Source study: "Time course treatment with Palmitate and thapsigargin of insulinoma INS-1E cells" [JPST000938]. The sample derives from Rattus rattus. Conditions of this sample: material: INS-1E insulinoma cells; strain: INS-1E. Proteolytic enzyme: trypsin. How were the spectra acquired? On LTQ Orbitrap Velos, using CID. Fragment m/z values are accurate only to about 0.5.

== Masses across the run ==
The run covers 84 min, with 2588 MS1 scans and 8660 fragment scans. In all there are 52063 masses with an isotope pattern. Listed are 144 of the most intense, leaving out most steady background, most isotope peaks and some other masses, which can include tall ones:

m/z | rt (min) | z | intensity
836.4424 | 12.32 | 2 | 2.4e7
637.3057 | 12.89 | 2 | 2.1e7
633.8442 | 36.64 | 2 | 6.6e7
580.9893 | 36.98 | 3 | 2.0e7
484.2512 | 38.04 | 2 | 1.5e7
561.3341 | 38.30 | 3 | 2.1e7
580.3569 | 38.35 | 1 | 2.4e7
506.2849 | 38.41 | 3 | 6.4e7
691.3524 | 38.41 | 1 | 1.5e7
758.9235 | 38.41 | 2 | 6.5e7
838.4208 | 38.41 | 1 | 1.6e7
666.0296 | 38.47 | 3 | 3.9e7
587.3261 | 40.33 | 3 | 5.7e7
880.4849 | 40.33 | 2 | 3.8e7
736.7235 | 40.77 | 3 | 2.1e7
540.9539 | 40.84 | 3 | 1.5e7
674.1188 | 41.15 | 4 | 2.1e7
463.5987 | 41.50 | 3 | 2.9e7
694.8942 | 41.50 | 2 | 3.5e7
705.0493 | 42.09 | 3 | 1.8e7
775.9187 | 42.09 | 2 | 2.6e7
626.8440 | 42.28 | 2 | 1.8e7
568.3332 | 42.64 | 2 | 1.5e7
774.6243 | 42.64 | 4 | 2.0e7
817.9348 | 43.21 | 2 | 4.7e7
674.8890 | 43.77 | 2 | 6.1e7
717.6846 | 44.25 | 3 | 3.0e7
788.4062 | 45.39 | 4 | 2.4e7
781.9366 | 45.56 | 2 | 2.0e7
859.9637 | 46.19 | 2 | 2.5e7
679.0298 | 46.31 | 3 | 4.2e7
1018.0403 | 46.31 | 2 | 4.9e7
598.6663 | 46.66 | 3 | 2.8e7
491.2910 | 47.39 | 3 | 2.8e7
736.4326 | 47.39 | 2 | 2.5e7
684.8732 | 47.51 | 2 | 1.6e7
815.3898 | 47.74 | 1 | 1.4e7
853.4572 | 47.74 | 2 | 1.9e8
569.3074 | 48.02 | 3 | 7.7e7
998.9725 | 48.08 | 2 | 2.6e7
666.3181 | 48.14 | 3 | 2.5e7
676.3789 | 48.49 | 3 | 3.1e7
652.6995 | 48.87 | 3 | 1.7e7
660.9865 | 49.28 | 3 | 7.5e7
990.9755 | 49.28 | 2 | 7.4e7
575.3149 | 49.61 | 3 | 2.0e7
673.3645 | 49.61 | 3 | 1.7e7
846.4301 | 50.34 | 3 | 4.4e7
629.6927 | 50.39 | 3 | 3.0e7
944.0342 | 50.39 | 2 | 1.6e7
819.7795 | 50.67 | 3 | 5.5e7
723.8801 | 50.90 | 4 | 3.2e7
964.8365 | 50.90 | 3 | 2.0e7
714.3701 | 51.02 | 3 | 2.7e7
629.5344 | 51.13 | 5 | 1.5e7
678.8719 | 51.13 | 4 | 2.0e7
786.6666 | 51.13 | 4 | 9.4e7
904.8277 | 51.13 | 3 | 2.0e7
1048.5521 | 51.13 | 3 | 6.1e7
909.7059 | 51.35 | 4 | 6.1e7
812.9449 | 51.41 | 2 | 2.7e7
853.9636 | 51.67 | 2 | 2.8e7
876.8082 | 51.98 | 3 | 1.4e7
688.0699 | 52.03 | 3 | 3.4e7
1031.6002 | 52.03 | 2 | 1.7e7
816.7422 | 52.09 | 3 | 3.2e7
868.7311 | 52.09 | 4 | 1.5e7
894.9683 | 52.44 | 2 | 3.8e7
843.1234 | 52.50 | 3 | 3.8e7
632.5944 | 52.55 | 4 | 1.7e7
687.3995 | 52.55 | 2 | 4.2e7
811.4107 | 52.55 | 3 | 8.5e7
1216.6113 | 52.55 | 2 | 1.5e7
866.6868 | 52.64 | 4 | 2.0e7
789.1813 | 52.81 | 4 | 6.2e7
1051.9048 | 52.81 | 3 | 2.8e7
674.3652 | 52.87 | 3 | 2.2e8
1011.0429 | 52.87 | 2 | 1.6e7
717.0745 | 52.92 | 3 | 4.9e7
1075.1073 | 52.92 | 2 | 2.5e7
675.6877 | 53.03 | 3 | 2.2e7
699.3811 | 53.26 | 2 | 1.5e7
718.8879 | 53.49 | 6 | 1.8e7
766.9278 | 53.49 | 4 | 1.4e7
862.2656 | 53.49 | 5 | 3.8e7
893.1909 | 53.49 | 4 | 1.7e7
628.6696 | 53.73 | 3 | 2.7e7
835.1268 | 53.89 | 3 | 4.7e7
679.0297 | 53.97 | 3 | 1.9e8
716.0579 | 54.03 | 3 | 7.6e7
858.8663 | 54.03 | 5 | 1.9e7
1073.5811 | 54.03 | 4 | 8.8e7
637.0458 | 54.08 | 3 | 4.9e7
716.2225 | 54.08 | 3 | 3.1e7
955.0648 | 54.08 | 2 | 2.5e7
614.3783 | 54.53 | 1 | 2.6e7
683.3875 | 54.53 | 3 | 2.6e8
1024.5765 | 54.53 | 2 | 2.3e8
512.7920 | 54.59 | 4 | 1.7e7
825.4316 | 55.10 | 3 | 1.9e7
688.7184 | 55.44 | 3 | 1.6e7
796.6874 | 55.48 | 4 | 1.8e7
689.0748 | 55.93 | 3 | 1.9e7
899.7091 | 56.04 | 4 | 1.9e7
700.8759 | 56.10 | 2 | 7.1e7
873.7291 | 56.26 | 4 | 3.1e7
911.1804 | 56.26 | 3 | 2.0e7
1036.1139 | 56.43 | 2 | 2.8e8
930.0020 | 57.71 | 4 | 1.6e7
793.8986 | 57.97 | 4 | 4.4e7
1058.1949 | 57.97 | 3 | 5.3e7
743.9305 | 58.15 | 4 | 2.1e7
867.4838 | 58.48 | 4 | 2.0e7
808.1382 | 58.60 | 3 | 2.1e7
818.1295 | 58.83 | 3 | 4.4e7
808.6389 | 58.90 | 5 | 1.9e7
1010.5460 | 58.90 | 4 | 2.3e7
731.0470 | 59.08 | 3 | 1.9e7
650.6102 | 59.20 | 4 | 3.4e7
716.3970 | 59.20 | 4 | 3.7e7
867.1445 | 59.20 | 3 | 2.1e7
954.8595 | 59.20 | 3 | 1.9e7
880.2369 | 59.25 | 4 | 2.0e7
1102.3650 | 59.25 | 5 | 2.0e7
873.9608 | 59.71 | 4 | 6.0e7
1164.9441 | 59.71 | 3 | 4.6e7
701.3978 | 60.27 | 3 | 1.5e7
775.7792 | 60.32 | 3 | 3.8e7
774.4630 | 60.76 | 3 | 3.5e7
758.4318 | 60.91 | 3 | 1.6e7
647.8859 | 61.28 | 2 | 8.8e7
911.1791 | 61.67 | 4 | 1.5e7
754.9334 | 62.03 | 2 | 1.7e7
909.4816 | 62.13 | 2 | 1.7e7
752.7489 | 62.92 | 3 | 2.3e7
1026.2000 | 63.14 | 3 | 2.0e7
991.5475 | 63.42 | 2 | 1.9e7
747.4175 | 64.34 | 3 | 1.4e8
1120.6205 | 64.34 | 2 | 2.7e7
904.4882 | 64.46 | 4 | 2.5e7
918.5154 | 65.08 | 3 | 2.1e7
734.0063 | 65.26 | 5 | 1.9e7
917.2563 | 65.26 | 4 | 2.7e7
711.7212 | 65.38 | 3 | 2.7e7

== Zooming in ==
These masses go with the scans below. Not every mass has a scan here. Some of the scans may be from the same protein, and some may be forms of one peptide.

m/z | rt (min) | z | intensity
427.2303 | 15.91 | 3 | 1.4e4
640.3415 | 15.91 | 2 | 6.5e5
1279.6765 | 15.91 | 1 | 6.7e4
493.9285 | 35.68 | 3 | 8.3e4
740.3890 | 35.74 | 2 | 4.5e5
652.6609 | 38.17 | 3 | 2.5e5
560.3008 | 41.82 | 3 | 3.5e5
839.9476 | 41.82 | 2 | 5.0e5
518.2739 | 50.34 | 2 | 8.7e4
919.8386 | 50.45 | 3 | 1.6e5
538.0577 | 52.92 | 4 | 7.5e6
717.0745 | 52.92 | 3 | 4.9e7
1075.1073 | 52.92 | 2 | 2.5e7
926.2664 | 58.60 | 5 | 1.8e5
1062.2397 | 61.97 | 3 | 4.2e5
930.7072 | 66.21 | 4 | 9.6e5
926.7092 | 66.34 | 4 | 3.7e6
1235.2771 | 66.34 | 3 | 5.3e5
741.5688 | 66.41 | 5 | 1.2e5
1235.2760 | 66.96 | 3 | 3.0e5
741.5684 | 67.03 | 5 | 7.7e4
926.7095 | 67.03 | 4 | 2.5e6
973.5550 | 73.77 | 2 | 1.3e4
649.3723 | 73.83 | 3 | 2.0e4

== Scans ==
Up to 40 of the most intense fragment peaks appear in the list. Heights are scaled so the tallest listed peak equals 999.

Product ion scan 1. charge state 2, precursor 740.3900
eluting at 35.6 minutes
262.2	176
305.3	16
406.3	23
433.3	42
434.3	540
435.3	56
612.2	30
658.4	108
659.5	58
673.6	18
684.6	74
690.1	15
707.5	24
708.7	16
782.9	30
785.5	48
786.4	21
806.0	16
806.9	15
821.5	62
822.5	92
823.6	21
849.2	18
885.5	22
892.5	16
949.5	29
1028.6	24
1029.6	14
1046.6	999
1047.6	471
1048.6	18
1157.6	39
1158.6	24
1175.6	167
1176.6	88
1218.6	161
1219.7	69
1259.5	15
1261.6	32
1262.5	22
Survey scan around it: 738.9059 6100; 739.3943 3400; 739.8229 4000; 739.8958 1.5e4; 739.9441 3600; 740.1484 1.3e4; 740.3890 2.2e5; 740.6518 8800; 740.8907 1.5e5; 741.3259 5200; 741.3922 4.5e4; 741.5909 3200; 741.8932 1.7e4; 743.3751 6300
Annotated peaks: 262.2 y2+, 658.4 y6+, 821.5 y7+, 949.5 y9+, 1046.6 y10+, 434.3 b1+, 659.5 b4+, 822.5 b5+, 1218.6 b9+, 1028.6 y10-H2O+, 406.3 a1+, 435.3 b1+ M+1, 823.6 b5+ M+1, 1047.6 y10+ M+1, 1219.7 b9+ M+1
First choice: [iTRAQ8plex]-EPGAYPALDSR (99%)
From: Secretogranin-1 (Chgb, O35314, Rattus norvegicus)

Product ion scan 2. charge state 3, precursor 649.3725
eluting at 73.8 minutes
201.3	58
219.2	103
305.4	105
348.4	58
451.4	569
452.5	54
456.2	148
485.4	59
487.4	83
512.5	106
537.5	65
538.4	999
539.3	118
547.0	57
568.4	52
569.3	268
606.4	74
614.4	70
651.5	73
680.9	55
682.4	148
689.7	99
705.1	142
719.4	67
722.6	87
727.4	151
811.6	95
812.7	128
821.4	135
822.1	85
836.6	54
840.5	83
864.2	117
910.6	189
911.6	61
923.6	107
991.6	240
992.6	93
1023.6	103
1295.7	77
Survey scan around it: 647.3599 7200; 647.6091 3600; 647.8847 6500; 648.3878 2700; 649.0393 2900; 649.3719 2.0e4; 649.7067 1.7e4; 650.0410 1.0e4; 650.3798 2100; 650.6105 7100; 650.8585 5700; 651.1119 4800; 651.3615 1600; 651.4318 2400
Annotated peaks: 451.4 y1+, 538.4 y2+, 651.5 y3+, 722.6 y4+, 836.6 y5+, 923.6 y6+, 568.4 y8++, 689.7 y10++, 456.2 b1+, 569.3 b2+, 682.4 b3+, 811.6 b4+, 910.6 b5+, 1023.6 b6+, 512.5 b6++, 1295.7 b9+, 705.1 b10++, 547.0 b7-H2O++, 452.5 y1+ M+1, 539.3 y2+ M+1, 911.6 b5+ M+1
First choice: [iTRAQ8plex]-C[Trioxidation]IIEVLSNALSK[iTRAQ8plex] (90%)
From: Secretogranin-1 (Chgb, O35314, Rattus norvegicus)

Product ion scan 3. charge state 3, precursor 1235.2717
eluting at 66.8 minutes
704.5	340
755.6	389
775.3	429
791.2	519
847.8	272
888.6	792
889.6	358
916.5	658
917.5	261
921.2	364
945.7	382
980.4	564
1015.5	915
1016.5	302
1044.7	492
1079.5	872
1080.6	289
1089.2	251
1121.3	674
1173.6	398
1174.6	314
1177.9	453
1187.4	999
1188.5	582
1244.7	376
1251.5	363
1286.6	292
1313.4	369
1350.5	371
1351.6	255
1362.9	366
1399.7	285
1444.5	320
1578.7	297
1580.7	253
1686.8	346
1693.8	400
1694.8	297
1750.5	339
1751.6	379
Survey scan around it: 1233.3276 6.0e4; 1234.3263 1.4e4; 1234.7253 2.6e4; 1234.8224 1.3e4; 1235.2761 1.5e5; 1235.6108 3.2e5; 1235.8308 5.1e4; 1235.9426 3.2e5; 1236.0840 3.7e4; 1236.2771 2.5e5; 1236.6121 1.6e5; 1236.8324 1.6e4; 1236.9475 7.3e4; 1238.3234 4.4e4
Annotated peaks: 980.4 y9+, 1079.5 y10+, 1251.5 y12+, 1350.5 y13+, 1578.7 y15+, 1693.8 y16+, 1750.5 y17+, 704.5 b4+, 775.3 b5+, 888.6 b6+, 945.7 b7+, 1044.7 b8+, 1173.6 b9+, 1244.7 b10+, 755.6 b12++, 1580.7 b13+, 791.2 b13++, 921.2 b15++, 1121.3 b19++, 1177.9 b20++, 1313.4 b23++, 1362.9 b24++, 1089.2 y21-H2O++, 1399.7 y27-H2O++, 847.8 b14++ or y16++, 889.6 b6+ M+1, 1080.6 y10+ M+1, 1174.6 b9+ M+1, 1351.6 y13+ M+1, 1694.8 y16+ M+1, 1751.6 y17+ M+1
First choice: [iTRAQ8plex]-SALQAIGVEAHQAIM[Oxidation]IGDDIVGDVGGAQQC[Carbamidomethyl]GM[Oxidation]R (99%)
From: Phospholysine phosphohistidine inorganic pyrophosphate phosphatase (Lhpp, Q5I0D5, Rattus norvegicus)

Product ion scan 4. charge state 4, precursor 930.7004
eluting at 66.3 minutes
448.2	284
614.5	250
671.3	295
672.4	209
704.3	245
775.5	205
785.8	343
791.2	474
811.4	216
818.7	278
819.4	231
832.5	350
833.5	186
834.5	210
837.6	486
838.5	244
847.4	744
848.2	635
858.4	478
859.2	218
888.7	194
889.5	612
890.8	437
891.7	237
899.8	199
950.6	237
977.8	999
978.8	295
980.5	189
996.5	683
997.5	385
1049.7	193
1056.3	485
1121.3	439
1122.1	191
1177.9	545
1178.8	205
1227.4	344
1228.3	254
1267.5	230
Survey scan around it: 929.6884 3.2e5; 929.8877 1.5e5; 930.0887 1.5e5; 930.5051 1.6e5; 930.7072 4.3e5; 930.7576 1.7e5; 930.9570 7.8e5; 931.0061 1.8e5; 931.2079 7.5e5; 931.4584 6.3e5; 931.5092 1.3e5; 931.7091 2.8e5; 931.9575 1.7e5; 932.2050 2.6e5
Annotated peaks: 811.4 y6+, 996.5 y9+, 1267.5 y12+, 704.3 b4+, 775.5 b5+, 888.7 b6+, 791.2 b13++, 847.4 b14++, 977.8 b16++, 1121.3 b19++, 1177.9 b20++, 1227.4 b21++, 997.5 y9+ M+1
First choice: [iTRAQ8plex]-SALQAIGVEAHQAIM[Oxidation]IGDDIVGDVGGAQQC[Carbamidomethyl]GM[Dioxidation]R (35%)
From: Phospholysine phosphohistidine inorganic pyrophosphate phosphatase (Lhpp, Q5I0D5, Rattus norvegicus), if the peptide is right

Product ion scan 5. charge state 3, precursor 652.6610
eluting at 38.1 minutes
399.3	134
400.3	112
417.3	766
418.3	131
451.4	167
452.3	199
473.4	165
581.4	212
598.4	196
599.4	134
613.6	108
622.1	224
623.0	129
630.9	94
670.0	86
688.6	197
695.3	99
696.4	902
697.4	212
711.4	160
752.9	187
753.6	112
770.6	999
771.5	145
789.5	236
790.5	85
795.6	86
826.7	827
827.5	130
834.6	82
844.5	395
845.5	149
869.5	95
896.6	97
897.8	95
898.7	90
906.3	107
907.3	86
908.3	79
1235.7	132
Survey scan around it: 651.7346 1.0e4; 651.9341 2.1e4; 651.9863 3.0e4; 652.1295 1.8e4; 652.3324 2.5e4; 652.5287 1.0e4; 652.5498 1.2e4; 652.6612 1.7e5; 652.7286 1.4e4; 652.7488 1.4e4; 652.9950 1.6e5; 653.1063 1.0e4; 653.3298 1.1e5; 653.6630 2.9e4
Annotated peaks: 417.3 y3+, 789.5 y7+, 473.4 y8++, 630.9 y11++, 688.6 y12++, 752.9 y13++, 452.3 b1+, 696.4 b3+, 795.6 b4+, 770.6 b11++, 834.6 b12++, 399.3 y3-H2O+, 581.4 b2+ or y10++, 418.3 y3+ M+1, 697.4 b3+ M+1, 790.5 y7+ M+1
First choice: [iTRAQ8plex]-FEDVSERGSLDQNR (99%)
From: Glutathione synthetase (Gss, P46413, Rattus norvegicus)

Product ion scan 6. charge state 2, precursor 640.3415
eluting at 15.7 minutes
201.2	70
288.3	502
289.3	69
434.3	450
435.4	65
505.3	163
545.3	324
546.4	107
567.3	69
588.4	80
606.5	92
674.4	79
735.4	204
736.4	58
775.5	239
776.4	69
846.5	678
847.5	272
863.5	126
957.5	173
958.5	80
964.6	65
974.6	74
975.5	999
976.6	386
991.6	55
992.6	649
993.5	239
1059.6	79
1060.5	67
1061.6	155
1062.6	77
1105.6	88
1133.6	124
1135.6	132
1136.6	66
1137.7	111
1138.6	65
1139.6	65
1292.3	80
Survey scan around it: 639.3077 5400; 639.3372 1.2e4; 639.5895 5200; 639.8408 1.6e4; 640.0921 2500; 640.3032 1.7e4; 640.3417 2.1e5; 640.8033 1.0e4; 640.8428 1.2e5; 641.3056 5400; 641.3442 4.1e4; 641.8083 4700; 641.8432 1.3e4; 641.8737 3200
Annotated peaks: 288.3 y2+, 545.3 y4+, 674.4 y5+, 775.5 y6+, 846.5 y7+, 434.3 b1+, 505.3 b2+, 606.5 b3+, 735.4 b4+, 863.5 b5+, 992.6 b6+, 1105.6 b7+, 588.4 b3-H2O+, 974.6 b6-H2O+, 975.5 b6-NH3+, 964.6 a6+, 435.4 b1+ M+1, 546.4 y4+ M+1, 736.4 b4+ M+1, 776.4 y6+ M+1, 847.5 y7+ M+1, 976.6 b6-NH3+ M+1, 993.5 b6+ M+1
First choice: [iTRAQ8plex]-EATEQEIR (99%)
From: RNA-binding protein 4B (Rbm4b, Q64LC9, Rattus norvegicus)

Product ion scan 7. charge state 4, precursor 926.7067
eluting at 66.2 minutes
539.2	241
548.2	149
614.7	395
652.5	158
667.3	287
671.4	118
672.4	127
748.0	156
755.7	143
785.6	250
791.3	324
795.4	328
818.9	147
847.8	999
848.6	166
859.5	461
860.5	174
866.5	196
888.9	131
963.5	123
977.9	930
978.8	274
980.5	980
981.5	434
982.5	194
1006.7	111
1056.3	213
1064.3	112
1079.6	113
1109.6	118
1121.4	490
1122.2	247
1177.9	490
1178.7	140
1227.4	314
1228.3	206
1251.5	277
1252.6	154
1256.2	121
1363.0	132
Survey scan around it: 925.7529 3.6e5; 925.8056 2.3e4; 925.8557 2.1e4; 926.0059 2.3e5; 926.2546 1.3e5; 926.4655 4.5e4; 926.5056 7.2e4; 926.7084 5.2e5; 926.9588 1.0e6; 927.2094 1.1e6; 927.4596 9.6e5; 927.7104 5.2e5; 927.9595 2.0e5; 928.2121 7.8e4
The same neutral mass as scan 3, at another charge. The peaks in common include that scan's b12++, b13++, b19++, b20++, b24++, y9+, y10+ and y12+.
Annotated peaks: 539.2 y4+, 667.3 y5+, 795.4 y6+, 866.5 y7+, 980.5 y9+, 1079.6 y10+, 1251.5 y12+, 755.7 b12++, 791.3 b13++, 977.9 b16++, 1121.4 b19++, 1177.9 b20++, 1227.4 b21++, 1363.0 b24++, 847.8 b14++ or y16++, 981.5 y9+ M+1, 1252.6 y12+ M+1
First choice: [iTRAQ8plex]-SALQAIGVEAHQAIM[Oxidation]IGDDIVGDVGGAQQC[Carbamidomethyl]GM[Oxidation]R (90%)
From: Phospholysine phosphohistidine inorganic pyrophosphate phosphatase (Lhpp, Q5I0D5, Rattus norvegicus)

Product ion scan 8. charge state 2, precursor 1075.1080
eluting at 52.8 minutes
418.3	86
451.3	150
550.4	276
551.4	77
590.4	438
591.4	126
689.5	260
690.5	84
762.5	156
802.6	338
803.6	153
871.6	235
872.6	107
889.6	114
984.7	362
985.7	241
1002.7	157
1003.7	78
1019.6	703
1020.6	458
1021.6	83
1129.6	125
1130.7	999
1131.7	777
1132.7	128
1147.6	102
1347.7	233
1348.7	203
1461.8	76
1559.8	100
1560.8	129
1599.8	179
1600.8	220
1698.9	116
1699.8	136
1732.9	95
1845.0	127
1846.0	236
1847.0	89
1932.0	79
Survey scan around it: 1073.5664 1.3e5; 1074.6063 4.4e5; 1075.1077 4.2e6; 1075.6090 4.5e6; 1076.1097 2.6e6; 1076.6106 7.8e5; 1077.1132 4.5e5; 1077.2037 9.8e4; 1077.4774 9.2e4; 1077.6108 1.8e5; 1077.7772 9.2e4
Annotated peaks: 451.3 y1+, 550.4 y2+, 762.5 y4+, 1019.6 y6+, 1147.6 y7+, 1347.7 y9+, 1559.8 y11+, 418.3 b1+, 590.4 b3+, 689.5 b4+, 802.6 b5+, 889.6 b6+, 1002.7 b7+, 1130.7 b8+, 1599.8 b12+, 1698.9 b13+, 1129.6 y7-H2O+, 871.6 b6-H2O+, 984.7 b7-H2O+, 551.4 y2+ M+1, 591.4 b3+ M+1, 690.5 b4+ M+1, 803.6 b5+ M+1, 872.6 b6-H2O+ M+1, 985.7 b7-H2O+ M+1, 1003.7 b7+ M+1, 1020.6 y6+ M+1, 1131.7 b8+ M+1, 1348.7 y9+ M+1, 1600.8 b12+ M+1, 1699.8 b13+ M+1
First choice: [iTRAQ8plex]-LGDVISIQPC[Carbamidomethyl]PDVK[iTRAQ8plex] (99%)
From: Transitional endoplasmic reticulum ATPase (Vcp, P46462, Rattus norvegicus)

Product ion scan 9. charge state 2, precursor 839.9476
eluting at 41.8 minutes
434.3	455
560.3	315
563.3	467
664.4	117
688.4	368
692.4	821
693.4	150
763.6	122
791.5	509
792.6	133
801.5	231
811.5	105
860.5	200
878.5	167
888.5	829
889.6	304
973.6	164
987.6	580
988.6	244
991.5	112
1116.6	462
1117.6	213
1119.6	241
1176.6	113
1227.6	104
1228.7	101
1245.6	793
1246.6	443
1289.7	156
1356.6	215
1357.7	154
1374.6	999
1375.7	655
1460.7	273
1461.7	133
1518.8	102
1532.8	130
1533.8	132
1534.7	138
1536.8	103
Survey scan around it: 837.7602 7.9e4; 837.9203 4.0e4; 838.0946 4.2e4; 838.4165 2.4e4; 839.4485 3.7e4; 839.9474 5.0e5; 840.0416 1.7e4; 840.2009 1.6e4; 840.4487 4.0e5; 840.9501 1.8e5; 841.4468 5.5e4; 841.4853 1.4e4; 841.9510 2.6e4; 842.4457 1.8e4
Annotated peaks: 560.3 y5+, 688.4 y6+, 801.5 y7+, 888.5 y8+, 987.6 y9+, 1116.6 y10+, 1245.6 y11+, 434.3 b1+, 563.3 b2+, 692.4 b3+, 791.5 b4+, 878.5 b5+, 991.5 b6+, 1119.6 b7+, 1176.6 b8+, 1289.7 b9+, 1227.6 y11-H2O+, 860.5 b5-H2O+, 973.6 b6-H2O+, 664.4 a3+, 763.6 a4+, 693.4 b3+ M+1, 792.6 b4+ M+1, 889.6 y8+ M+1, 988.6 y9+ M+1, 1117.6 y10+ M+1, 1246.6 y11+ M+1
First choice: [iTRAQ8plex]-EEEVSLQGINTR (99%)
From: Wiskott-Aldrich syndrome protein family member (Wasf2, Q5FWU0, Rattus norvegicus)

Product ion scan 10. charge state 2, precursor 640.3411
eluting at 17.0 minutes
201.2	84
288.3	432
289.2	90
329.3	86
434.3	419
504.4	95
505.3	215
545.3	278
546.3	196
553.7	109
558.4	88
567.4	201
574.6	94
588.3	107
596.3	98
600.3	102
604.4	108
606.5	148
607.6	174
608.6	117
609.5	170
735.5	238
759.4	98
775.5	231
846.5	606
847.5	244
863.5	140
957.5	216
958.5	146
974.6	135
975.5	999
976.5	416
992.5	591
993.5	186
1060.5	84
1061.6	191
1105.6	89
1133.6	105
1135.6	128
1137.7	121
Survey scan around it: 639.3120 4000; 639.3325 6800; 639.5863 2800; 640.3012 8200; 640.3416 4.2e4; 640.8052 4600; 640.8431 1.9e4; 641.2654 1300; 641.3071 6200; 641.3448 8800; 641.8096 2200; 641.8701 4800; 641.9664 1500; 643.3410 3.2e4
The same precursor as scan 6. Recurring here: that scan's b4+, b5+, b6+, b7+, y2+, y4+, y6+ and y7+.
Annotated peaks: 288.3 y2+, 545.3 y4+, 775.5 y6+, 846.5 y7+, 434.3 b1+, 505.3 b2+, 606.5 b3+, 735.5 b4+, 863.5 b5+, 992.5 b6+, 1105.6 b7+, 974.6 b6-H2O+, 975.5 b6-NH3+, 847.5 y7+ M+1, 976.5 b6-NH3+ M+1, 993.5 b6+ M+1
First choice: [iTRAQ8plex]-EATEQEIR (99%)
From: RNA-binding protein 4B (Rbm4b, Q64LC9, Rattus norvegicus)

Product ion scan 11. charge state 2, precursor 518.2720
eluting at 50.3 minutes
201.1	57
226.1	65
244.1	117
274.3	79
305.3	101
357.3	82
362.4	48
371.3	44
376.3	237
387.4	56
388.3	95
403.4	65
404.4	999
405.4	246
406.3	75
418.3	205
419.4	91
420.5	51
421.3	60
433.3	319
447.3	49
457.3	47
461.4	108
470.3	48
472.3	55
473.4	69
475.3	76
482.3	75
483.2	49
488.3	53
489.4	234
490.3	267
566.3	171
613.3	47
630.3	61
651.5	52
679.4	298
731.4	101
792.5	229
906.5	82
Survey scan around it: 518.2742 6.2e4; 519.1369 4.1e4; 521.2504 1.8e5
Annotated peaks: none made
First choice: no confident match

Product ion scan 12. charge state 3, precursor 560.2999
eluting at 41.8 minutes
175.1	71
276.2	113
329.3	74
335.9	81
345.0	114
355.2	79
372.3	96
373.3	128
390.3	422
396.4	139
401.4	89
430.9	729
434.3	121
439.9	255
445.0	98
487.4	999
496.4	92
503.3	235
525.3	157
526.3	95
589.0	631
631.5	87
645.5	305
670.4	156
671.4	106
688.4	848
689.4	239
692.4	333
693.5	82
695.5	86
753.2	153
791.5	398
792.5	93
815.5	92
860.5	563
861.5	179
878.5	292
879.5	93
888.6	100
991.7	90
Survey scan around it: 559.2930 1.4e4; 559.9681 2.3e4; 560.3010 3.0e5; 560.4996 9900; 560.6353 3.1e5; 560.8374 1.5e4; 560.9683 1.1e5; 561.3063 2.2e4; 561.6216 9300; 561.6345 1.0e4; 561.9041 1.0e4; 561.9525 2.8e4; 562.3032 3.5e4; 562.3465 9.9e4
Same neutral mass as scan 9, in a different charge state and at about the same time. The peaks in common include that scan's b1+, b3+, b4+, b5+, b6+, y6+ and y8+.
Annotated peaks: 175.1 y1+, 276.2 y2+, 390.3 y3+, 503.3 y4+, 688.4 y6+, 345.0 y6++, 401.4 y7++, 888.6 y8+, 445.0 y8++, 434.3 b1+, 692.4 b3+, 791.5 b4+, 396.4 b4++, 878.5 b5+, 439.9 b5++, 991.7 b6+, 496.4 b6++, 589.0 b8++, 645.5 b9++, 753.2 b11++, 372.3 y3-H2O+, 373.3 y3-NH3+, 670.4 y6-H2O+, 335.9 y6-H2O++, 860.5 b5-H2O+, 487.4 b6-H2O++, 689.4 y6+ M+1, 693.5 b3+ M+1, 792.5 b4+ M+1, 861.5 b5-H2O+ M+1, 879.5 b5+ M+1
First choice: [iTRAQ8plex]-EEEVSLQGINTR (99%)
From: Wiskott-Aldrich syndrome protein family member (Wasf2, Q5FWU0, Rattus norvegicus)

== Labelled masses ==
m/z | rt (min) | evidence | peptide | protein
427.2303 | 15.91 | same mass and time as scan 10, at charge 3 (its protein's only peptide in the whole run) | [iTRAQ8plex]-EATEQEIR | Rbm4b (rests on one peptide)
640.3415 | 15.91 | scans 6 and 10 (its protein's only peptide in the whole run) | [iTRAQ8plex]-EATEQEIR | Rbm4b (rests on one peptide)
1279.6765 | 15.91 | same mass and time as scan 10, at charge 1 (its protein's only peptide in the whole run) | [iTRAQ8plex]-EATEQEIR | Rbm4b (rests on one peptide)
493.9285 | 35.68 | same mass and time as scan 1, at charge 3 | [iTRAQ8plex]-EPGAYPALDSR | Chgb
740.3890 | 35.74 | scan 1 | [iTRAQ8plex]-EPGAYPALDSR | Chgb
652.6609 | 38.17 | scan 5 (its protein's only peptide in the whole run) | [iTRAQ8plex]-FEDVSERGSLDQNR | Gss (rests on one peptide)
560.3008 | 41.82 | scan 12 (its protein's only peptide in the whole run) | [iTRAQ8plex]-EEEVSLQGINTR | Wasf2 (rests on one peptide)
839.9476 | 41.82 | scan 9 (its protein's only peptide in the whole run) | [iTRAQ8plex]-EEEVSLQGINTR | Wasf2 (rests on one peptide)
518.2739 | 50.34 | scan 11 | unknown | -
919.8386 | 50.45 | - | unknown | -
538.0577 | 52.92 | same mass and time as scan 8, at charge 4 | [iTRAQ8plex]-LGDVISIQPC[Carbamidomethyl]PDVK[iTRAQ8plex] | Vcp
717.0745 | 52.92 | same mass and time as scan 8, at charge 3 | [iTRAQ8plex]-LGDVISIQPC[Carbamidomethyl]PDVK[iTRAQ8plex] | Vcp
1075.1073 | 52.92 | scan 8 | [iTRAQ8plex]-LGDVISIQPC[Carbamidomethyl]PDVK[iTRAQ8plex] | Vcp
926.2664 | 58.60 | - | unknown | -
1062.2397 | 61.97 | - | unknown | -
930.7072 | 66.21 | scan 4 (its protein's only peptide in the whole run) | [iTRAQ8plex]-SALQAIGVEAHQAIM[Oxidation]IGDDIVGDVGGAQQC[Carbamidomethyl]GM[Dioxidation]R (only a guess) | Lhpp, if the peptide is right (rests on one peptide)
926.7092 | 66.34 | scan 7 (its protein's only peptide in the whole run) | [iTRAQ8plex]-SALQAIGVEAHQAIM[Oxidation]IGDDIVGDVGGAQQC[Carbamidomethyl]GM[Oxidation]R | Lhpp (rests on one peptide)
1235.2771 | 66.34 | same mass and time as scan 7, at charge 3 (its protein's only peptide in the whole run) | [iTRAQ8plex]-SALQAIGVEAHQAIM[Oxidation]IGDDIVGDVGGAQQC[Carbamidomethyl]GM[Oxidation]R | Lhpp (rests on one peptide)
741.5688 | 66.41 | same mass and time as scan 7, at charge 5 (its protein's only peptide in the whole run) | [iTRAQ8plex]-SALQAIGVEAHQAIM[Oxidation]IGDDIVGDVGGAQQC[Carbamidomethyl]GM[Oxidation]R | Lhpp (rests on one peptide)
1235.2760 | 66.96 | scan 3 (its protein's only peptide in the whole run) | [iTRAQ8plex]-SALQAIGVEAHQAIM[Oxidation]IGDDIVGDVGGAQQC[Carbamidomethyl]GM[Oxidation]R | Lhpp (rests on one peptide)
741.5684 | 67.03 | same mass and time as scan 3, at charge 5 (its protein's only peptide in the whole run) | [iTRAQ8plex]-SALQAIGVEAHQAIM[Oxidation]IGDDIVGDVGGAQQC[Carbamidomethyl]GM[Oxidation]R | Lhpp (rests on one peptide)
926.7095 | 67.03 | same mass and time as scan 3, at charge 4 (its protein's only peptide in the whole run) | [iTRAQ8plex]-SALQAIGVEAHQAIM[Oxidation]IGDDIVGDVGGAQQC[Carbamidomethyl]GM[Oxidation]R | Lhpp (rests on one peptide)
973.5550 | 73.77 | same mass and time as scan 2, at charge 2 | [iTRAQ8plex]-C[Trioxidation]IIEVLSNALSK[iTRAQ8plex] | Chgb
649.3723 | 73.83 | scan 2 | [iTRAQ8plex]-C[Trioxidation]IIEVLSNALSK[iTRAQ8plex] | Chgb

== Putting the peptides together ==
- Scans 1 and 2: 2 peptides of Secretogranin-1 (Chgb, O35314, Rattus norvegicus). These scans cover residues 36-47 and 420-430 of its 675 residues.